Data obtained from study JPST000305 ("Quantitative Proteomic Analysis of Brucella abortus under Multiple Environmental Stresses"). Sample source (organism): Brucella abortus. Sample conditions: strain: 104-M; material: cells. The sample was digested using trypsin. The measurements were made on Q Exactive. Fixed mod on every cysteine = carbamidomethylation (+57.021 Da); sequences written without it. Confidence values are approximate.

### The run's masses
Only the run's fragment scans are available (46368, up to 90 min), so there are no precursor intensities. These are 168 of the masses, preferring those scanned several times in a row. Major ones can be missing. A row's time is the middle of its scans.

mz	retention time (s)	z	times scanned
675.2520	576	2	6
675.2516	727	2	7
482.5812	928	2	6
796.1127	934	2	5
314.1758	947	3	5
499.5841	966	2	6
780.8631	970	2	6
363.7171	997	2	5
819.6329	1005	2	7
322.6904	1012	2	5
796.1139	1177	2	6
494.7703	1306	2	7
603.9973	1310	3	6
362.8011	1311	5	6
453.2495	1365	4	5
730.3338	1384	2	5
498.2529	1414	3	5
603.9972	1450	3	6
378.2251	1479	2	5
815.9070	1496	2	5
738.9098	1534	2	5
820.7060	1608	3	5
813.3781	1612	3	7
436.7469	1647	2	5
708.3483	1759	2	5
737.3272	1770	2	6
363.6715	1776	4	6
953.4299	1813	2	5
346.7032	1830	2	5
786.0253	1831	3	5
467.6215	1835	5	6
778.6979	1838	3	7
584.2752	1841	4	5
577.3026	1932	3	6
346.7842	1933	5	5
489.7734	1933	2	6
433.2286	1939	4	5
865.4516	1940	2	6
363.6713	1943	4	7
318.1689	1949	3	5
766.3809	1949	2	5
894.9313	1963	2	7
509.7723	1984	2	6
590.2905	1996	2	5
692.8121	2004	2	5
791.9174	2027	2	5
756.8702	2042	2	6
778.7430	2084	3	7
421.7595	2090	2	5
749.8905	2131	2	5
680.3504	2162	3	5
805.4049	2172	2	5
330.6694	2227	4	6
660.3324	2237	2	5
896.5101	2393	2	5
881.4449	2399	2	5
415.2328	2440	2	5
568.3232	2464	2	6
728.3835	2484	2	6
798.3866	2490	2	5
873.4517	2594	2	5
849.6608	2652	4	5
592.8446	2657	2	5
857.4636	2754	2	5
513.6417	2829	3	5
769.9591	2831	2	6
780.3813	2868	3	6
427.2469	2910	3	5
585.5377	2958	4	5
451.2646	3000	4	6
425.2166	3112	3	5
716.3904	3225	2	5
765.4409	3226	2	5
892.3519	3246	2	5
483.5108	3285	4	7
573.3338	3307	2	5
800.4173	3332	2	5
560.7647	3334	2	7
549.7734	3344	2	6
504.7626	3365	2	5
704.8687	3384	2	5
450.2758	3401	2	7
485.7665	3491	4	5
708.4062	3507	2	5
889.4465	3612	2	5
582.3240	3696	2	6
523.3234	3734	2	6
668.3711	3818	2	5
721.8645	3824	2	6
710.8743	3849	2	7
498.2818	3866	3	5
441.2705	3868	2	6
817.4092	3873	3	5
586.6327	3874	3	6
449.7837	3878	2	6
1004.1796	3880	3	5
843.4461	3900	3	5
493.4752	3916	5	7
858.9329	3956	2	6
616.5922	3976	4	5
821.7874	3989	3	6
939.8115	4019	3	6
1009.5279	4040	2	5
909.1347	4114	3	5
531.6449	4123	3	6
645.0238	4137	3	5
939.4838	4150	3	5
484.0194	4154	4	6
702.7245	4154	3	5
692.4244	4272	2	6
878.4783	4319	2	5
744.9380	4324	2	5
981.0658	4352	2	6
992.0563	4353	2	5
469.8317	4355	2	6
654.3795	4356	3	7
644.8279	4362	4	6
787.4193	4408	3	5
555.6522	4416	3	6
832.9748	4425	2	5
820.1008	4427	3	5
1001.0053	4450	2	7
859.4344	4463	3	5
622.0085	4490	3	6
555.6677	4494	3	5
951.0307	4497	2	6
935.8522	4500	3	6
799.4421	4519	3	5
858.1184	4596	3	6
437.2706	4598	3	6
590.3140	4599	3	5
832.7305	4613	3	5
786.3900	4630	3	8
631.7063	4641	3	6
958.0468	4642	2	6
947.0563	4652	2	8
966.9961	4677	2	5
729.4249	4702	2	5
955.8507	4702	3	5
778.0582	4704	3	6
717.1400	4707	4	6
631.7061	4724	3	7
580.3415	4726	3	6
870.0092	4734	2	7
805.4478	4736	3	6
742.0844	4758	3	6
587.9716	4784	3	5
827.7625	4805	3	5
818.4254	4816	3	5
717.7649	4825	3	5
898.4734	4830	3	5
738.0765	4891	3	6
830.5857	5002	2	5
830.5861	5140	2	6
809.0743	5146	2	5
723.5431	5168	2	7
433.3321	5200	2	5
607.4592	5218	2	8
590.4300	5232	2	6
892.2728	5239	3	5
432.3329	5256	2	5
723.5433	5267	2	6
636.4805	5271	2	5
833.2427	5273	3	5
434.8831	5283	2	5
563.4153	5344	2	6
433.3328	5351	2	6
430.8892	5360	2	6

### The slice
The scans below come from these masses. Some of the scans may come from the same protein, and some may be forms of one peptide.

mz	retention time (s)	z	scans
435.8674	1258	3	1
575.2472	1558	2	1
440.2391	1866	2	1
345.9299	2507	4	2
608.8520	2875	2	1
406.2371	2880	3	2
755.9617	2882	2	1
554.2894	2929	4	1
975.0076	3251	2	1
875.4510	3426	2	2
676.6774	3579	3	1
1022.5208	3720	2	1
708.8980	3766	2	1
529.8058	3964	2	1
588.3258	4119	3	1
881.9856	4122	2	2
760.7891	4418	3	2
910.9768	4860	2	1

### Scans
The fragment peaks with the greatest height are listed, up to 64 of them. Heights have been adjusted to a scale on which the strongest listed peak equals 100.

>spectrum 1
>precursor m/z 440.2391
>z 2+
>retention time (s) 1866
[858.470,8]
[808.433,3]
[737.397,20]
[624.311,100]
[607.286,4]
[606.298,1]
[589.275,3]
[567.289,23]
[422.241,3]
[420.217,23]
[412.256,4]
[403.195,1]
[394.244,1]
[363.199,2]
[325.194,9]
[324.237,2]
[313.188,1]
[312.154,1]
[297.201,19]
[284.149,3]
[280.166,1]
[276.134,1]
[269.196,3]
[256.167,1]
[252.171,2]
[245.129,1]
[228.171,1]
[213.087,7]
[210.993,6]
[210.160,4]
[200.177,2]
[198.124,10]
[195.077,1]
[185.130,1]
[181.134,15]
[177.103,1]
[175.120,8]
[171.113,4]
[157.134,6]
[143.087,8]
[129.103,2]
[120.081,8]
First choice: AAIGFGSTR
Confidence: high, 99%
Alternative assignments: none
Protein: ClpA, ATP-dependent Clp protease, ATP-binding subunit ClpA (clpA, Q57CX0)
Fragment ions: 120.08 imm F, 157.13 int. AI-CO, 171.11 int. IG, 175.12 y1, 185.13 int. AI, 228.17 a3, 256.17 b3, 284.15 y5++, 313.19 b4, 363.20 y3, 403.20 y4-NH3, 420.22 y4, 567.29 y5, 606.30 y6-H2O, 607.29 y6-NH3, 624.31 y6, 737.40 y7, 808.43 y8

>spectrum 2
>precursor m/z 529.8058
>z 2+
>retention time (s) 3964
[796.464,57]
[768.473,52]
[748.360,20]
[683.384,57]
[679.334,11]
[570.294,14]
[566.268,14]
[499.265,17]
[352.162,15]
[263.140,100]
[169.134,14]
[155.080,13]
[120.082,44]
First choice: NRLDAIIPF
Confidence: high, 99%
Alternative assignments: none
Protein: ClpA, ATP-dependent Clp protease, ATP-binding subunit ClpA (clpA, Q57CX0)
Fragment ions: 120.08 imm F, 263.14 y2, 499.27 b4, 570.29 b5, 683.38 b6, 768.47 a7, 796.46 b7

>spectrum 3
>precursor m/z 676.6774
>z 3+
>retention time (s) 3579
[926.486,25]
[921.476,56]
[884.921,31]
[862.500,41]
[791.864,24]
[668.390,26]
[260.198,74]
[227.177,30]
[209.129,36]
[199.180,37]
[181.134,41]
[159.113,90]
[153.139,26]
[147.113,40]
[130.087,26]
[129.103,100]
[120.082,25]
First choice: SVSKDDEEVLSHLEAELK
Confidence: low, 60%
Alternative assignments: none
Protein: ClpA, ATP-dependent Clp protease, ATP-binding subunit ClpA (clpA, Q57CX0), if the peptide is right
Fragment ions: 129.10 y1-H2O, 130.09 y1-NH3, 147.11 y1, 159.11 a2, 260.20 y2, 884.92 b16++, 921.48 y16++, 926.49 y8

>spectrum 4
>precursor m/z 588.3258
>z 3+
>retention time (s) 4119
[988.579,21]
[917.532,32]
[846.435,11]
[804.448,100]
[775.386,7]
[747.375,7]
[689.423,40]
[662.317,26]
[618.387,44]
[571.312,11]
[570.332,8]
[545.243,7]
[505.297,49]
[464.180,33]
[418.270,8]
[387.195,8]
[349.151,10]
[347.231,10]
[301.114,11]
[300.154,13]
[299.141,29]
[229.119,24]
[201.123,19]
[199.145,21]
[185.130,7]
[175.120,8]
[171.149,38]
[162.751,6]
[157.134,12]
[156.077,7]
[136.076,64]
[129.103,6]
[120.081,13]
First choice: VVYGQDLAIDALSASIK
Confidence: high, 99%
Alternative assignments: none
Protein: ClpA, ATP-dependent Clp protease, ATP-binding subunit ClpA (clpA, Q57CX0)
Fragment ions: 129.10 y1-H2O, 136.08 imm Y, 157.13 int. LA-CO, 171.15 a2, 185.13 int. LA, 199.15 b2, 201.12 y4-NH3++, 229.12 int. DL, 301.11 int. GQD, 347.23 y3, 349.15 int. YGQ, 418.27 y4, 464.18 int. YGQD, 505.30 y5, 618.39 y6, 662.32 b6, 689.42 y7, 804.45 y8, 846.44 b8, 917.53 y9, 988.58 y10

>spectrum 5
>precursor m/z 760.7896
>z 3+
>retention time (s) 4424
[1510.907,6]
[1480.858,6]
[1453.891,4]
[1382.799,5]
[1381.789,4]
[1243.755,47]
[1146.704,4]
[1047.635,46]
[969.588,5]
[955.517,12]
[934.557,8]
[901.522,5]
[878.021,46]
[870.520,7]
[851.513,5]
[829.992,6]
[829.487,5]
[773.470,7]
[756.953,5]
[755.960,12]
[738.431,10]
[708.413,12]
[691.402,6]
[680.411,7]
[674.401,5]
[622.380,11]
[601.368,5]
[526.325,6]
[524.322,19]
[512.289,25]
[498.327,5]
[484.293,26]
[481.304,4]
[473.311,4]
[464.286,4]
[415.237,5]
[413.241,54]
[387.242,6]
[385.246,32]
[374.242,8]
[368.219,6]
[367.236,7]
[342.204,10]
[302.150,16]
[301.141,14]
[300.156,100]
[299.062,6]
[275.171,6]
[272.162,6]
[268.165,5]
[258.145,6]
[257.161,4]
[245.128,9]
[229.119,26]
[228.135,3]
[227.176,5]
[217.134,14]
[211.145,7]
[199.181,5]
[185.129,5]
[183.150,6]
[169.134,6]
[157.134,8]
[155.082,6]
First choice: LDAIIPFGPLPVPVIHQVVQK
Confidence: high, 99%
Alternative assignments: none
Protein: ClpA, ATP-dependent Clp protease, ATP-binding subunit ClpA (clpA, Q57CX0)
Fragment ions: 155.08 int. GP, 157.13 int. AI-CO, 183.15 int. IP-CO, 185.13 int. AI, 199.18 int. II-CO, 211.15 int. IP, 217.13 int. PF-CO, 227.18 int. II, 228.14 int. QV, 229.12 b2, 245.13 int. PF, 257.16 y2-H2O, 258.15 y2-NH3, 268.17 int. GPL, 272.16 a3, 275.17 y2, 300.16 b3, 302.15 int. PFG, 374.24 y3, 385.25 a4, 413.24 b4, 415.24 int. IPFG, 473.31 y4, 498.33 a5, 512.29 int. PFGPL, 524.32 y9++, 526.33 b5, 601.37 y5, 622.38 y11++, 674.40 int. PVIHQV, 738.43 y6, 755.96 y14++, 829.49 y15++, 829.99 y15++ M+1, 851.51 y7, 878.02 y16++, 934.56 y17++, 1047.64 y9, 1146.70 y10, 1243.76 y11, 1453.89 y13, 1510.91 y14

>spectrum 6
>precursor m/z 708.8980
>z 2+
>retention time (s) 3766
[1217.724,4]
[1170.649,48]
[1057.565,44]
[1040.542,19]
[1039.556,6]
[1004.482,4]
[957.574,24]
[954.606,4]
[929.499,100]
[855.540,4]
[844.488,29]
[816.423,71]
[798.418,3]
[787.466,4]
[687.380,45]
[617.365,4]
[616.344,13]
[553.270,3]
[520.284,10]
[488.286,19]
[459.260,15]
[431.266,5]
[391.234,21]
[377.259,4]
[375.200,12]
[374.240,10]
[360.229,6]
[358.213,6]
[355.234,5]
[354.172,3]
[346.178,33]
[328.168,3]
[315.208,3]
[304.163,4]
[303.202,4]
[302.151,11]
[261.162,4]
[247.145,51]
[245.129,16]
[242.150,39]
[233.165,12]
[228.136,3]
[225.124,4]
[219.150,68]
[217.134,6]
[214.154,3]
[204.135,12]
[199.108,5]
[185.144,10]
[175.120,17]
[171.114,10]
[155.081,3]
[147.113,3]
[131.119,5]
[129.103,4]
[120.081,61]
First choice: FVLQLEAQLAER
Confidence: high, 99%
Alternative assignments: none
Protein: ClpA, ATP-dependent Clp protease, ATP-binding subunit ClpA (clpA, Q57CX0)
Fragment ions: 120.08 imm F, 175.12 y1, 214.15 int. LQ-CO, 219.15 a2, 242.15 int. LQ, 247.15 b2, 304.16 y2, 355.23 int. LQL, 360.23 b3, 375.20 y3, 488.29 b4, 520.28 y9-H2O++, 616.34 y5, 687.38 y6, 798.42 y7-H2O, 816.42 y7, 1039.56 y9-H2O, 1040.54 y9-NH3, 1057.57 y9, 1170.65 y10
Probable co-eluting peptide: TPFIIGVAGSVAVGK, 2+, precursor 708.42. Ions: 147.11 y1, 199.11 b2, 204.14 y2, 303.20 y3, 346.18 b3, 374.24 y4, 459.26 b4, 617.37 y7, 787.47 y9, 844.49 y10, 957.57 y11, 1217.72 y13

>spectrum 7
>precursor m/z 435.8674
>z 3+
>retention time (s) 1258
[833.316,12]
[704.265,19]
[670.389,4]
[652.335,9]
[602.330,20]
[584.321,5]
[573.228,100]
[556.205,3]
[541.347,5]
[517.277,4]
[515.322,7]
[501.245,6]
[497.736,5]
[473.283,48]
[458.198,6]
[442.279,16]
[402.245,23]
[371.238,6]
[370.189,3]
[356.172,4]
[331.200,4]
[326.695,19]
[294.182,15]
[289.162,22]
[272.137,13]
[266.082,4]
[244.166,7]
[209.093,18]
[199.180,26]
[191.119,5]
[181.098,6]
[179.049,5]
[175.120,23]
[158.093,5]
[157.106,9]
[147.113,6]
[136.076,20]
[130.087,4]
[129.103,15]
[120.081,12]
First choice: REGDDMEAINR
Confidence: high, 99%
Alternative assignments: none
Protein: ClpA, ATP-dependent Clp protease, ATP-binding subunit ClpA (clpA, Q57CX0)
Fragment ions: 158.09 y1-NH3, 175.12 y1, 272.14 y2-NH3, 289.16 y2, 402.25 y3, 458.20 b4, 473.28 y4, 556.21 b5-NH3, 573.23 b5, 584.32 y5-H2O, 602.33 y5, 704.27 b6, 833.32 b7

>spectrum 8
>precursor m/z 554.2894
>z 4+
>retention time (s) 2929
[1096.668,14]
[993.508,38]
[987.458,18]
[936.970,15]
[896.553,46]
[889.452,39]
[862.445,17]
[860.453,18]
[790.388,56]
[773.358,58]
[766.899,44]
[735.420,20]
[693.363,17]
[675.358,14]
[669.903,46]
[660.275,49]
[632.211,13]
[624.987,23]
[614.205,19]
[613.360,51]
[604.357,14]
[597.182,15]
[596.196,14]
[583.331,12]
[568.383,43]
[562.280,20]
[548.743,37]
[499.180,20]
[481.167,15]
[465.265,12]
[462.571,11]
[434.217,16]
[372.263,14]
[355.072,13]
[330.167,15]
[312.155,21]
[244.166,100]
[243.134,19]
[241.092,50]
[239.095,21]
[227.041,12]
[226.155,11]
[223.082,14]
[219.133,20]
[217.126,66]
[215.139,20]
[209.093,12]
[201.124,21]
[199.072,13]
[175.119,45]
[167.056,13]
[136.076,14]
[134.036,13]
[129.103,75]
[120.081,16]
First choice: EDGNTDLMLESIAEKPVKPK
Confidence: fairly high, 90%
Alternative assignments: none
Protein: ClpA, ATP-dependent Clp protease, ATP-binding subunit ClpA (clpA, Q57CX0)
Fragment ions: 129.10 y1-H2O, 226.16 y2-H2O, 244.17 y2, 312.16 int. TDL-H2O, 330.17 int. TDL, 372.26 y3, 499.18 b5-H2O, 568.38 y5, 604.36 y11-H2O++, 613.36 y11++, 614.21 b6-H2O, 632.21 b6, 669.90 y12++, 735.42 y13++, 896.55 y8, 1096.67 y10
Probable co-eluting peptide: REDMGAIVDIQMQR, 3+, precursor 554.61. Ions: 175.12 y1, 434.22 y3, 660.28 b6, 675.36 y5, 773.36 b7, 790.39 y6, 889.45 y7, 987.46 b9

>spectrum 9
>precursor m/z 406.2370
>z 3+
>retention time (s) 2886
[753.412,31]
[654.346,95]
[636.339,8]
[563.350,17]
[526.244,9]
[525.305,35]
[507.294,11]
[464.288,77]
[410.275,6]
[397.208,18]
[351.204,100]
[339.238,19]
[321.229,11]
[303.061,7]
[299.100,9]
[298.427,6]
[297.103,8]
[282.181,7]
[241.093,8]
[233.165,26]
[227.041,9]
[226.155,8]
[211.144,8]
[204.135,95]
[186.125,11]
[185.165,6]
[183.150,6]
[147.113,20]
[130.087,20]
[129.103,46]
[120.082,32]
First choice: KPLADEVLFGK
Confidence: high, 99%
Alternative assignments: none
Protein: ClpA, ATP-dependent Clp protease, ATP-binding subunit ClpA (clpA, Q57CX0)
Fragment ions: 120.08 imm F, 129.10 y1-H2O, 130.09 y1-NH3, 147.11 y1, 183.15 int. PL-CO, 186.13 y2-H2O, 204.14 y2, 211.14 int. PL, 226.16 b2, 282.18 y5++, 321.23 b3-H2O, 339.24 b3, 351.20 y3, 397.21 int. PLAD, 410.28 b4, 464.29 y4, 507.29 b9++, 525.31 b5, 563.35 y5, 636.34 b6-H2O, 654.35 b6, 753.41 b7

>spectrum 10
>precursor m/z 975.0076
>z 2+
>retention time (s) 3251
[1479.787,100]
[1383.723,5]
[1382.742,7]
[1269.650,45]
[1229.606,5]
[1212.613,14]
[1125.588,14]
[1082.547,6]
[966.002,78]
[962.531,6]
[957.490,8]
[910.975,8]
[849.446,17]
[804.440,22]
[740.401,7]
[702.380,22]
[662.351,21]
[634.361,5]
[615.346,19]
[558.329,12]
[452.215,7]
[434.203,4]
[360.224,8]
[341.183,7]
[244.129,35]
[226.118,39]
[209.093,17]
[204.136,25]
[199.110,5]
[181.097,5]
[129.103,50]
First choice: EPDKPIGSYLFSGPTGVGK
Confidence: high, 99%
Alternative assignments: none
Protein: ClpA, ATP-dependent Clp protease, ATP-binding subunit ClpA (clpA, Q57CX0)
Fragment ions: 129.10 y1-H2O, 199.11 a2, 204.14 y2, 209.09 b2-H2O, 244.13 int. DK, 341.18 int. PDK, 360.22 y4, 452.22 b4-H2O, 558.33 y6, 615.35 y7, 662.35 b6-H2O, 702.38 y8, 740.40 y15++, 804.44 y16++, 849.45 y9, 962.53 y10, 966.00 prec-H2O++, 1082.55 b10-H2O, 1125.59 y11, 1212.61 y12, 1229.61 b11-H2O, 1269.65 y13, 1382.74 y14, 1479.79 y15

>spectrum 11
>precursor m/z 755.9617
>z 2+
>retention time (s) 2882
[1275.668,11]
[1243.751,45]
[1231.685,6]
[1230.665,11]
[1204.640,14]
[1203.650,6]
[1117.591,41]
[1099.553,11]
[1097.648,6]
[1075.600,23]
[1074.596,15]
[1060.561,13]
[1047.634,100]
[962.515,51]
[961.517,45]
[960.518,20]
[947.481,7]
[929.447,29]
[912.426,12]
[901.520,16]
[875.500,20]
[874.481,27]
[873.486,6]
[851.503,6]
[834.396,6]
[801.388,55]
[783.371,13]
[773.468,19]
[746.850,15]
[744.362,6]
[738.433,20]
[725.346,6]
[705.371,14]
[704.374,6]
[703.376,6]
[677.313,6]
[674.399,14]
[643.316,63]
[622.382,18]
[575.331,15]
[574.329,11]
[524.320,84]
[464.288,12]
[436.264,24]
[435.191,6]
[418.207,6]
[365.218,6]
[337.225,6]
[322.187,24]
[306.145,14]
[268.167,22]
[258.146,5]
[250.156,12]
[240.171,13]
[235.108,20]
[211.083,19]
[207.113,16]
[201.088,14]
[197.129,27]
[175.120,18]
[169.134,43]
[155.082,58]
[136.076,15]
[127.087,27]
Relative to scan 5, this peptide measures about 769.44 Da lighter. Recurring here: that scan's y6, y7, y9, y9++, y11 and y11++.
First choice: GPLPVPVIHQVVQK
Confidence: medium, 65%
Alternative assignments: none
Protein: ClpA, ATP-dependent Clp protease, ATP-binding subunit ClpA (clpA, Q57CX0), if the peptide is right
Fragment ions: 127.09 a2, 155.08 b2, 240.17 a3, 250.16 b3-H2O, 258.15 y2-NH3, 268.17 b3, 337.23 a4, 365.22 b4, 464.29 b5, 524.32 y9++, 575.33 int. PVIHQ, 622.38 y11++, 674.40 b13-NH3++, 738.43 y6, 851.50 y7, 1047.63 y9, 1243.75 y11

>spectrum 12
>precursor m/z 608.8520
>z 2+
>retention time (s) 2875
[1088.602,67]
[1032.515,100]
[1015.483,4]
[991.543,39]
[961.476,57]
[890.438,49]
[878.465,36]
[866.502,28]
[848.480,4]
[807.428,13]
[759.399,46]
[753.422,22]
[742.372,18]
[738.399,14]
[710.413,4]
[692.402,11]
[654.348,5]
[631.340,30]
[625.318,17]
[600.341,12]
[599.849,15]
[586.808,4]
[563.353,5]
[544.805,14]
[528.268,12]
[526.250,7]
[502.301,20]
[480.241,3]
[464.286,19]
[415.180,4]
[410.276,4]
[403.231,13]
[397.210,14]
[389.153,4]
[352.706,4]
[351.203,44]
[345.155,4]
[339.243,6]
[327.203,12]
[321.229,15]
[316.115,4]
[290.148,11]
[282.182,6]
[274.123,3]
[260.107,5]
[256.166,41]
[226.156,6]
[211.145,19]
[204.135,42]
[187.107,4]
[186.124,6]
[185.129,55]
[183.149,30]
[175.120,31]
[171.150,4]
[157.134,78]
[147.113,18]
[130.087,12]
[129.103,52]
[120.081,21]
Same neutral mass as scan 9, in a different charge state and at about the same time. The peaks in common include that scan's b6, b7, y1, y2, y3, y4, y5 and y5++.
First choice: KPLADEVLFGK
Confidence: high, 99%
Alternative assignments: none
Protein: ClpA, ATP-dependent Clp protease, ATP-binding subunit ClpA (clpA, Q57CX0)
Fragment ions: 120.08 imm F, 129.10 y1-H2O, 130.09 y1-NH3, 147.11 y1, 186.12 y2-H2O, 187.11 y2-NH3, 204.14 y2, 226.16 b2, 282.18 y5++, 316.12 int. ADE, 321.23 b3-H2O, 339.24 b3, 351.20 y3, 397.21 int. PLAD, 410.28 b4, 464.29 y4, 526.25 int. PLADE, 544.81 y10++, 563.35 y5, 599.85 prec-H2O++, 600.34 prec-NH3++, 625.32 int. PLADEV, 654.35 b6, 692.40 y6, 753.42 b7, 807.43 y7, 866.50 b8, 878.47 y8, 991.54 y9, 1088.60 y10

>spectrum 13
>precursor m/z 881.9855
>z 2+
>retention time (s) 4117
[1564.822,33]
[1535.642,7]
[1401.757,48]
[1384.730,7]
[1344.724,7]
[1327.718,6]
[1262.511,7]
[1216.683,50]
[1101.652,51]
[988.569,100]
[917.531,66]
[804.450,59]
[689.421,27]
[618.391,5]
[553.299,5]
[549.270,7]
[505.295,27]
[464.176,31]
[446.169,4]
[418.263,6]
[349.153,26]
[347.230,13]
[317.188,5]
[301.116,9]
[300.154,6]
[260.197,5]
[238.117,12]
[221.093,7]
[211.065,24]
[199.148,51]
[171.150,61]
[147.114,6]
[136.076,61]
Same neutral mass as scan 4, in a different charge state and at about the same time. Recurring here: scan 4's y3, y4, y5, y6, y7, y8, y9 and y10.
First choice: VVYGQDLAIDALSASIK
Confidence: high, 99%
Alternative assignments: none
Protein: ClpA, ATP-dependent Clp protease, ATP-binding subunit ClpA (clpA, Q57CX0)
Fragment ions: 136.08 imm Y, 147.11 y1, 171.15 a2, 221.09 int. YG, 260.20 y2, 300.15 int. DLA, 301.12 int. GQD, 347.23 y3, 349.15 int. YGQ, 418.26 y4, 464.18 int. YGQD, 505.30 y5, 618.39 y6, 689.42 y7, 804.45 y8, 917.53 y9, 988.57 y10, 1101.65 y11, 1216.68 y12, 1327.72 y13-NH3, 1344.72 y13, 1384.73 y14-NH3, 1401.76 y14, 1564.82 y15

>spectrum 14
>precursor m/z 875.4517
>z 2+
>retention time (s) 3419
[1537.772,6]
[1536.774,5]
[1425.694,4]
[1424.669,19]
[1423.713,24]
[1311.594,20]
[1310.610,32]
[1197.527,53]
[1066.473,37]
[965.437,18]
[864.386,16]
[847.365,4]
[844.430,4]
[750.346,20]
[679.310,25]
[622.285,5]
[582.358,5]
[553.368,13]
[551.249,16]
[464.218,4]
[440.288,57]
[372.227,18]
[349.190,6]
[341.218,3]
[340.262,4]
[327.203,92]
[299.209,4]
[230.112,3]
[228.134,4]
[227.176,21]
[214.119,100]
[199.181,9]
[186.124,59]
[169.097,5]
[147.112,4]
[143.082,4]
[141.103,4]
First choice: NVILIMTTNAGASDMAK
Confidence: high, 99%
Alternative assignments: none
Protein: ClpA, ATP-dependent Clp protease, ATP-binding subunit ClpA (clpA, Q57CX0)
Fragment ions: 147.11 y1, 186.12 a2, 199.18 int. IL-CO, 214.12 b2, 227.18 int. IL, 299.21 a3, 327.20 b3, 340.26 int. ILI, 349.19 y3, 440.29 b4, 464.22 y4, 551.25 y5, 553.37 b5, 622.29 y6, 679.31 y7, 750.35 y8, 847.37 y9-NH3, 864.39 y9, 965.44 y10, 1066.47 y11, 1197.53 y12, 1310.61 y13, 1536.77 y15, 1537.77 y15 M+1

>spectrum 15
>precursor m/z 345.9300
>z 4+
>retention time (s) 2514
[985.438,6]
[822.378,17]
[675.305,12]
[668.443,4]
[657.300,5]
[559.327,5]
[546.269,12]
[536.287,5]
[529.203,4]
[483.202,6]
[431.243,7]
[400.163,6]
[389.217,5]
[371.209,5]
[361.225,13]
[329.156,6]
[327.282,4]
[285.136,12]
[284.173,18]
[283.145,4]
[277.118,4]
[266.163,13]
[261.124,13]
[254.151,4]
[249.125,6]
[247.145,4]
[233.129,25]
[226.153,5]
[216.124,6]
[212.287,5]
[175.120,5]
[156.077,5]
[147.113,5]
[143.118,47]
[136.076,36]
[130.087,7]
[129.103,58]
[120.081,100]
First choice: GLKPYFEDFHK
Confidence: high, 99%
Alternative assignments: none
Protein: ClpA, ATP-dependent Clp protease, ATP-binding subunit ClpA (clpA, Q57CX0)
Fragment ions: 120.08 imm F, 129.10 y1-H2O, 130.09 y1-NH3, 136.08 imm Y, 143.12 a2, 147.11 y1, 216.12 y3++, 233.13 int. PY-CO, 249.13 int. FE-CO, 261.12 int. PY, 266.16 y2-H2O, 277.12 int. FE, 284.17 y2, 285.14 int. FH, 329.16 y7+++, 389.22 int. KPY, 400.16 int. DFH, 431.24 y3, 529.20 int. EDFH, 536.29 int. KPYF, 546.27 y4, 559.33 b5, 657.30 y5-H2O, 675.31 y5, 822.38 y6, 985.44 y7

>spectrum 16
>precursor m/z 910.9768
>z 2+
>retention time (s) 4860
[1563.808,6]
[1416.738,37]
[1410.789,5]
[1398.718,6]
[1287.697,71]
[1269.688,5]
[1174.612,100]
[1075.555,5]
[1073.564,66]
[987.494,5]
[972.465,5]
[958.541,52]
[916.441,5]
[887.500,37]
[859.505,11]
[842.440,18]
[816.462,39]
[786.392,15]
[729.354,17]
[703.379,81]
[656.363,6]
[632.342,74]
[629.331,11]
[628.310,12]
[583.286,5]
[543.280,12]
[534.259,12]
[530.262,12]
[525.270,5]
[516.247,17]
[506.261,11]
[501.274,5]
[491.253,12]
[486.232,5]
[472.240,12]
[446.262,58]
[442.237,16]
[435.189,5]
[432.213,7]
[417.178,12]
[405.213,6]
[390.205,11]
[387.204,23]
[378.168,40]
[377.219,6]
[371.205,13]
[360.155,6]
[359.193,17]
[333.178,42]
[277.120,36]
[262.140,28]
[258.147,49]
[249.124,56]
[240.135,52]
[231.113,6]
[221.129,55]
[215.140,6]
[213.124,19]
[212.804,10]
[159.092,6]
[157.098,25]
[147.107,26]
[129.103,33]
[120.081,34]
First choice: GVTFELTDAAIAWLADK
Confidence: high, 99%
Alternative assignments: none
Protein: ClpA, ATP-dependent Clp protease, ATP-binding subunit ClpA (clpA, Q57CX0)
Fragment ions: 120.08 imm F, 129.10 a2, 157.10 b2, 159.09 imm W, 215.14 int. LT, 221.13 int. TF-CO, 231.11 int. TF-H2O, 240.14 b3-H2O, 249.12 int. TF, 258.15 b3, 262.14 y2, 277.12 int. FE, 333.18 y3, 360.16 int. TFE-H2O, 371.21 int. IAW, 377.22 a4, 378.17 int. TFE, 387.20 b4-H2O, 390.21 int. FEL, 405.21 b4, 446.26 y4, 486.23 int. WLAD, 491.25 int. TFEL, 506.26 a5, 516.25 b5-H2O, 534.26 b5, 629.33 b6-H2O, 632.34 y5, 703.38 y6, 816.46 y7, 887.50 y8, 916.44 b9-H2O, 958.54 y9, 1073.56 y10, 1174.61 y11, 1269.69 y12-H2O, 1287.70 y12, 1398.72 y13-H2O, 1416.74 y13, 1563.81 y14

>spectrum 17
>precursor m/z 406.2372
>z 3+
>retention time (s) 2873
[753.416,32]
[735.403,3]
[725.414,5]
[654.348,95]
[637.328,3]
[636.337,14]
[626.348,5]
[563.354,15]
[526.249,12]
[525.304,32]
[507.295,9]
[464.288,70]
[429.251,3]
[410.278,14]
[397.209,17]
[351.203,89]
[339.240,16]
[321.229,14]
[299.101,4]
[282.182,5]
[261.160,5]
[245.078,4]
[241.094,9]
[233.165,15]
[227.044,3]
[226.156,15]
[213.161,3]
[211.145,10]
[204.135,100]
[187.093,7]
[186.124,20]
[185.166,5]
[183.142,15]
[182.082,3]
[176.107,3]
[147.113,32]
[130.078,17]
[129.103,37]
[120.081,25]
The same neutral mass as scan 12, at another charge and at about the same time. The peaks in common include that scan's b6, b7, y1, y2, y3, y4, y5 and y5++.
First choice: KPLADEVLFGK
Confidence: high, 99%
Alternative assignments: none
Protein: ClpA, ATP-dependent Clp protease, ATP-binding subunit ClpA (clpA, Q57CX0)
Fragment ions: 120.08 imm F, 129.10 y1-H2O, 147.11 y1, 176.11 y3++, 185.17 int. VL-CO, 186.12 y2-H2O, 204.14 y2, 211.15 int. PL, 213.16 int. VL, 226.16 b2, 233.17 int. LF-CO, 245.08 int. DE, 261.16 int. LF, 282.18 y5++, 321.23 b3-H2O, 339.24 b3, 351.20 y3, 397.21 int. PLAD, 410.28 b4, 464.29 y4, 525.30 b5, 526.25 int. PLADE, 563.35 y5, 636.34 b6-H2O, 654.35 b6, 735.40 b7-H2O, 753.42 b7

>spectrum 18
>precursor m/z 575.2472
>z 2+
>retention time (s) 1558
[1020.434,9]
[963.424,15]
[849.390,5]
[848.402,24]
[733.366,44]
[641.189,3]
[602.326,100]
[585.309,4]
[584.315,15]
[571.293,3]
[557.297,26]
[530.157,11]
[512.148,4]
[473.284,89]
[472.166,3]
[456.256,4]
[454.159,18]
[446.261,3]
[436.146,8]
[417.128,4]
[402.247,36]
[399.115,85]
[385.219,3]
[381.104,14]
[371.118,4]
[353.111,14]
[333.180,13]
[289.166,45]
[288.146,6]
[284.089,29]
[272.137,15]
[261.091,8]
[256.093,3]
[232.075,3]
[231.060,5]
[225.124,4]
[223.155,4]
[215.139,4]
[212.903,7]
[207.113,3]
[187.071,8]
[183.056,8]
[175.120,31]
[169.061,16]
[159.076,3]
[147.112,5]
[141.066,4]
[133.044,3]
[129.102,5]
Relative to scan 7, this peptide measures about 156.10 Da lighter. Recurring here: scan 7's y1, y2, y3, y4 and y5. Moved by the same mass: scan 7's b5 to 417.13 (b4 here).
First choice: EGDDMEAINR
Confidence: high, 99%
Alternative assignments: none
Protein: ClpA, ATP-dependent Clp protease, ATP-binding subunit ClpA (clpA, Q57CX0)
Fragment ions: 159.08 a2, 169.06 b2-H2O, 175.12 y1, 187.07 b2, 231.06 int. DD, 261.09 int. ME, 272.14 y2-NH3, 284.09 b3-H2O, 289.17 y2, 385.22 y3-NH3, 399.12 b4-H2O, 402.25 y3, 417.13 b4, 456.26 y4-NH3, 473.28 y4, 530.16 b5-H2O, 584.32 y5-H2O, 585.31 y5-NH3, 602.33 y5, 733.37 y6, 848.40 y7, 963.42 y8, 1020.43 y9

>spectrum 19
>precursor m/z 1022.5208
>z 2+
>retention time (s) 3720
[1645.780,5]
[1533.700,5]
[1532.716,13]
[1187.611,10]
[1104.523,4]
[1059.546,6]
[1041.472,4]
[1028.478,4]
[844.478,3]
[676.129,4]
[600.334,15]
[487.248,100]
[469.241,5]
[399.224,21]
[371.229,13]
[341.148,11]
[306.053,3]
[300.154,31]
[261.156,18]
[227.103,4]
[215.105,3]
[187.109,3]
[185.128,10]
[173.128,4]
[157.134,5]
First choice: AIDVIDETGASQMLLPENK
Confidence: high, 99%
Alternative assignments: none
Protein: ClpA, ATP-dependent Clp protease, ATP-binding subunit ClpA (clpA, Q57CX0)
Fragment ions: 157.13 a2, 185.13 b2, 227.10 int. PE, 261.16 y2, 300.15 b3, 371.23 a4, 399.22 b4, 469.24 y4-H2O, 487.25 y4, 600.33 y5, 1059.55 y9, 1187.61 y11, 1532.72 y14, 1645.78 y15

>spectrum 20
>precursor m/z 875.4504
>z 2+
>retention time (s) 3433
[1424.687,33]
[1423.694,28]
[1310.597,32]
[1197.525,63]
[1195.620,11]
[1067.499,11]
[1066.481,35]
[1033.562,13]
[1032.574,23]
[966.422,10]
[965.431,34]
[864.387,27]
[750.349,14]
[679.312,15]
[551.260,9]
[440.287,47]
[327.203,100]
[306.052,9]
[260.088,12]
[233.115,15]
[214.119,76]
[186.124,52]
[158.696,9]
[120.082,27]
The same precursor as scan 14 and at about the same time. Shared peaks include that scan's b4, y7, y8, y9, y10, y11, y12 and y13.
First choice: NVILIMTTNAGASDMAK
Confidence: high, 99%
Alternative assignments: none
Protein: ClpA, ATP-dependent Clp protease, ATP-binding subunit ClpA (clpA, Q57CX0)
Fragment ions: 186.12 a2, 214.12 b2, 327.20 b3, 440.29 b4, 679.31 y7, 750.35 y8, 864.39 y9, 965.43 y10, 1066.48 y11, 1197.53 y12, 1310.60 y13, 1423.69 y14, 1424.69 y14 M+1

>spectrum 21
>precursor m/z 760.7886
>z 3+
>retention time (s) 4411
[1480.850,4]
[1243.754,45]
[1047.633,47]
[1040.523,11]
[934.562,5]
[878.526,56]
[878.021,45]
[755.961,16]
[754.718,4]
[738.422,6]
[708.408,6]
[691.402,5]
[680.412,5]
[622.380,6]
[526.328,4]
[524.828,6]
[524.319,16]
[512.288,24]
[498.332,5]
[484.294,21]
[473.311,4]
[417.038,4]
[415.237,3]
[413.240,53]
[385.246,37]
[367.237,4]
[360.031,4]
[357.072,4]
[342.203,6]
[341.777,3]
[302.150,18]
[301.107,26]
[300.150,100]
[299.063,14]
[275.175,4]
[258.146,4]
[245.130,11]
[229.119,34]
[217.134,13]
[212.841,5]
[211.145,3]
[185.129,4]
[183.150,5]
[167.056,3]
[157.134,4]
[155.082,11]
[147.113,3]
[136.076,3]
Same precursor as scan 5 and at about the same time. The peaks in common include scan 5's y6, y9, y9++, y11, y11++, y14++, y16++ and y17++.
First choice: LDAIIPFGPLPVPVIHQVVQK
Confidence: high, 99%
Alternative assignments: none
Protein: ClpA, ATP-dependent Clp protease, ATP-binding subunit ClpA (clpA, Q57CX0)
Fragment ions: 147.11 y1, 155.08 int. GP, 157.13 int. AI-CO, 183.15 int. IP-CO, 185.13 int. AI, 211.15 int. IP, 217.13 int. PF-CO, 229.12 b2, 245.13 int. PF, 258.15 y2-NH3, 275.18 y2, 302.15 int. PFG, 385.25 a4, 413.24 b4, 415.24 int. IPFG, 473.31 y4, 498.33 a5, 512.29 int. PFGPL, 524.32 y9++, 526.33 b5, 622.38 y11++, 738.42 y6, 755.96 y14++, 878.02 y16++, 878.53 y16++ M+1, 934.56 y17++, 1047.63 y9, 1243.75 y11

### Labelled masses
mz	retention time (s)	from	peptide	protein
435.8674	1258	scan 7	REGDDMEAINR	clpA
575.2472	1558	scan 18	EGDDMEAINR	clpA
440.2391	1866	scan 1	AAIGFGSTR	clpA
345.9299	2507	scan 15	GLKPYFEDFHK	clpA
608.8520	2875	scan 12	KPLADEVLFGK	clpA
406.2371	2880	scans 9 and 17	KPLADEVLFGK	clpA
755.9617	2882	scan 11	GPLPVPVIHQVVQK (uncertain)	clpA, if the peptide is right
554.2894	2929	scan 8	EDGNTDLMLESIAEKPVKPK	clpA
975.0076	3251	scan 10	EPDKPIGSYLFSGPTGVGK	clpA
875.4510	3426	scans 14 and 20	NVILIMTTNAGASDMAK	clpA
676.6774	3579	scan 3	SVSKDDEEVLSHLEAELK (uncertain)	clpA, if the peptide is right
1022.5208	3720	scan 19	AIDVIDETGASQMLLPENK	clpA
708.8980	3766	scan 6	FVLQLEAQLAER	clpA
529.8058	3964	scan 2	NRLDAIIPF	clpA
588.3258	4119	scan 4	VVYGQDLAIDALSASIK	clpA
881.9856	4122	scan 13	VVYGQDLAIDALSASIK	clpA
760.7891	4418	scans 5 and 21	LDAIIPFGPLPVPVIHQVVQK	clpA
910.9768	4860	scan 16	GVTFELTDAAIAWLADK	clpA

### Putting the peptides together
- Scans 1, 2, 4, 5, 6, 7, 8, 9, 10, 12, 13, 14, 15, 16, 17, 18, 19, 20 and 21: 14 peptides of ClpA, ATP-dependent Clp protease, ATP-binding subunit ClpA (clpA, Q57CX0). These scans cover residues 372-382, 410-428, 471-487, 495-513, 610-646, 654-705, 726-736 and 751-770 of its 824 residues. Scans 3 and 11 may belong here too.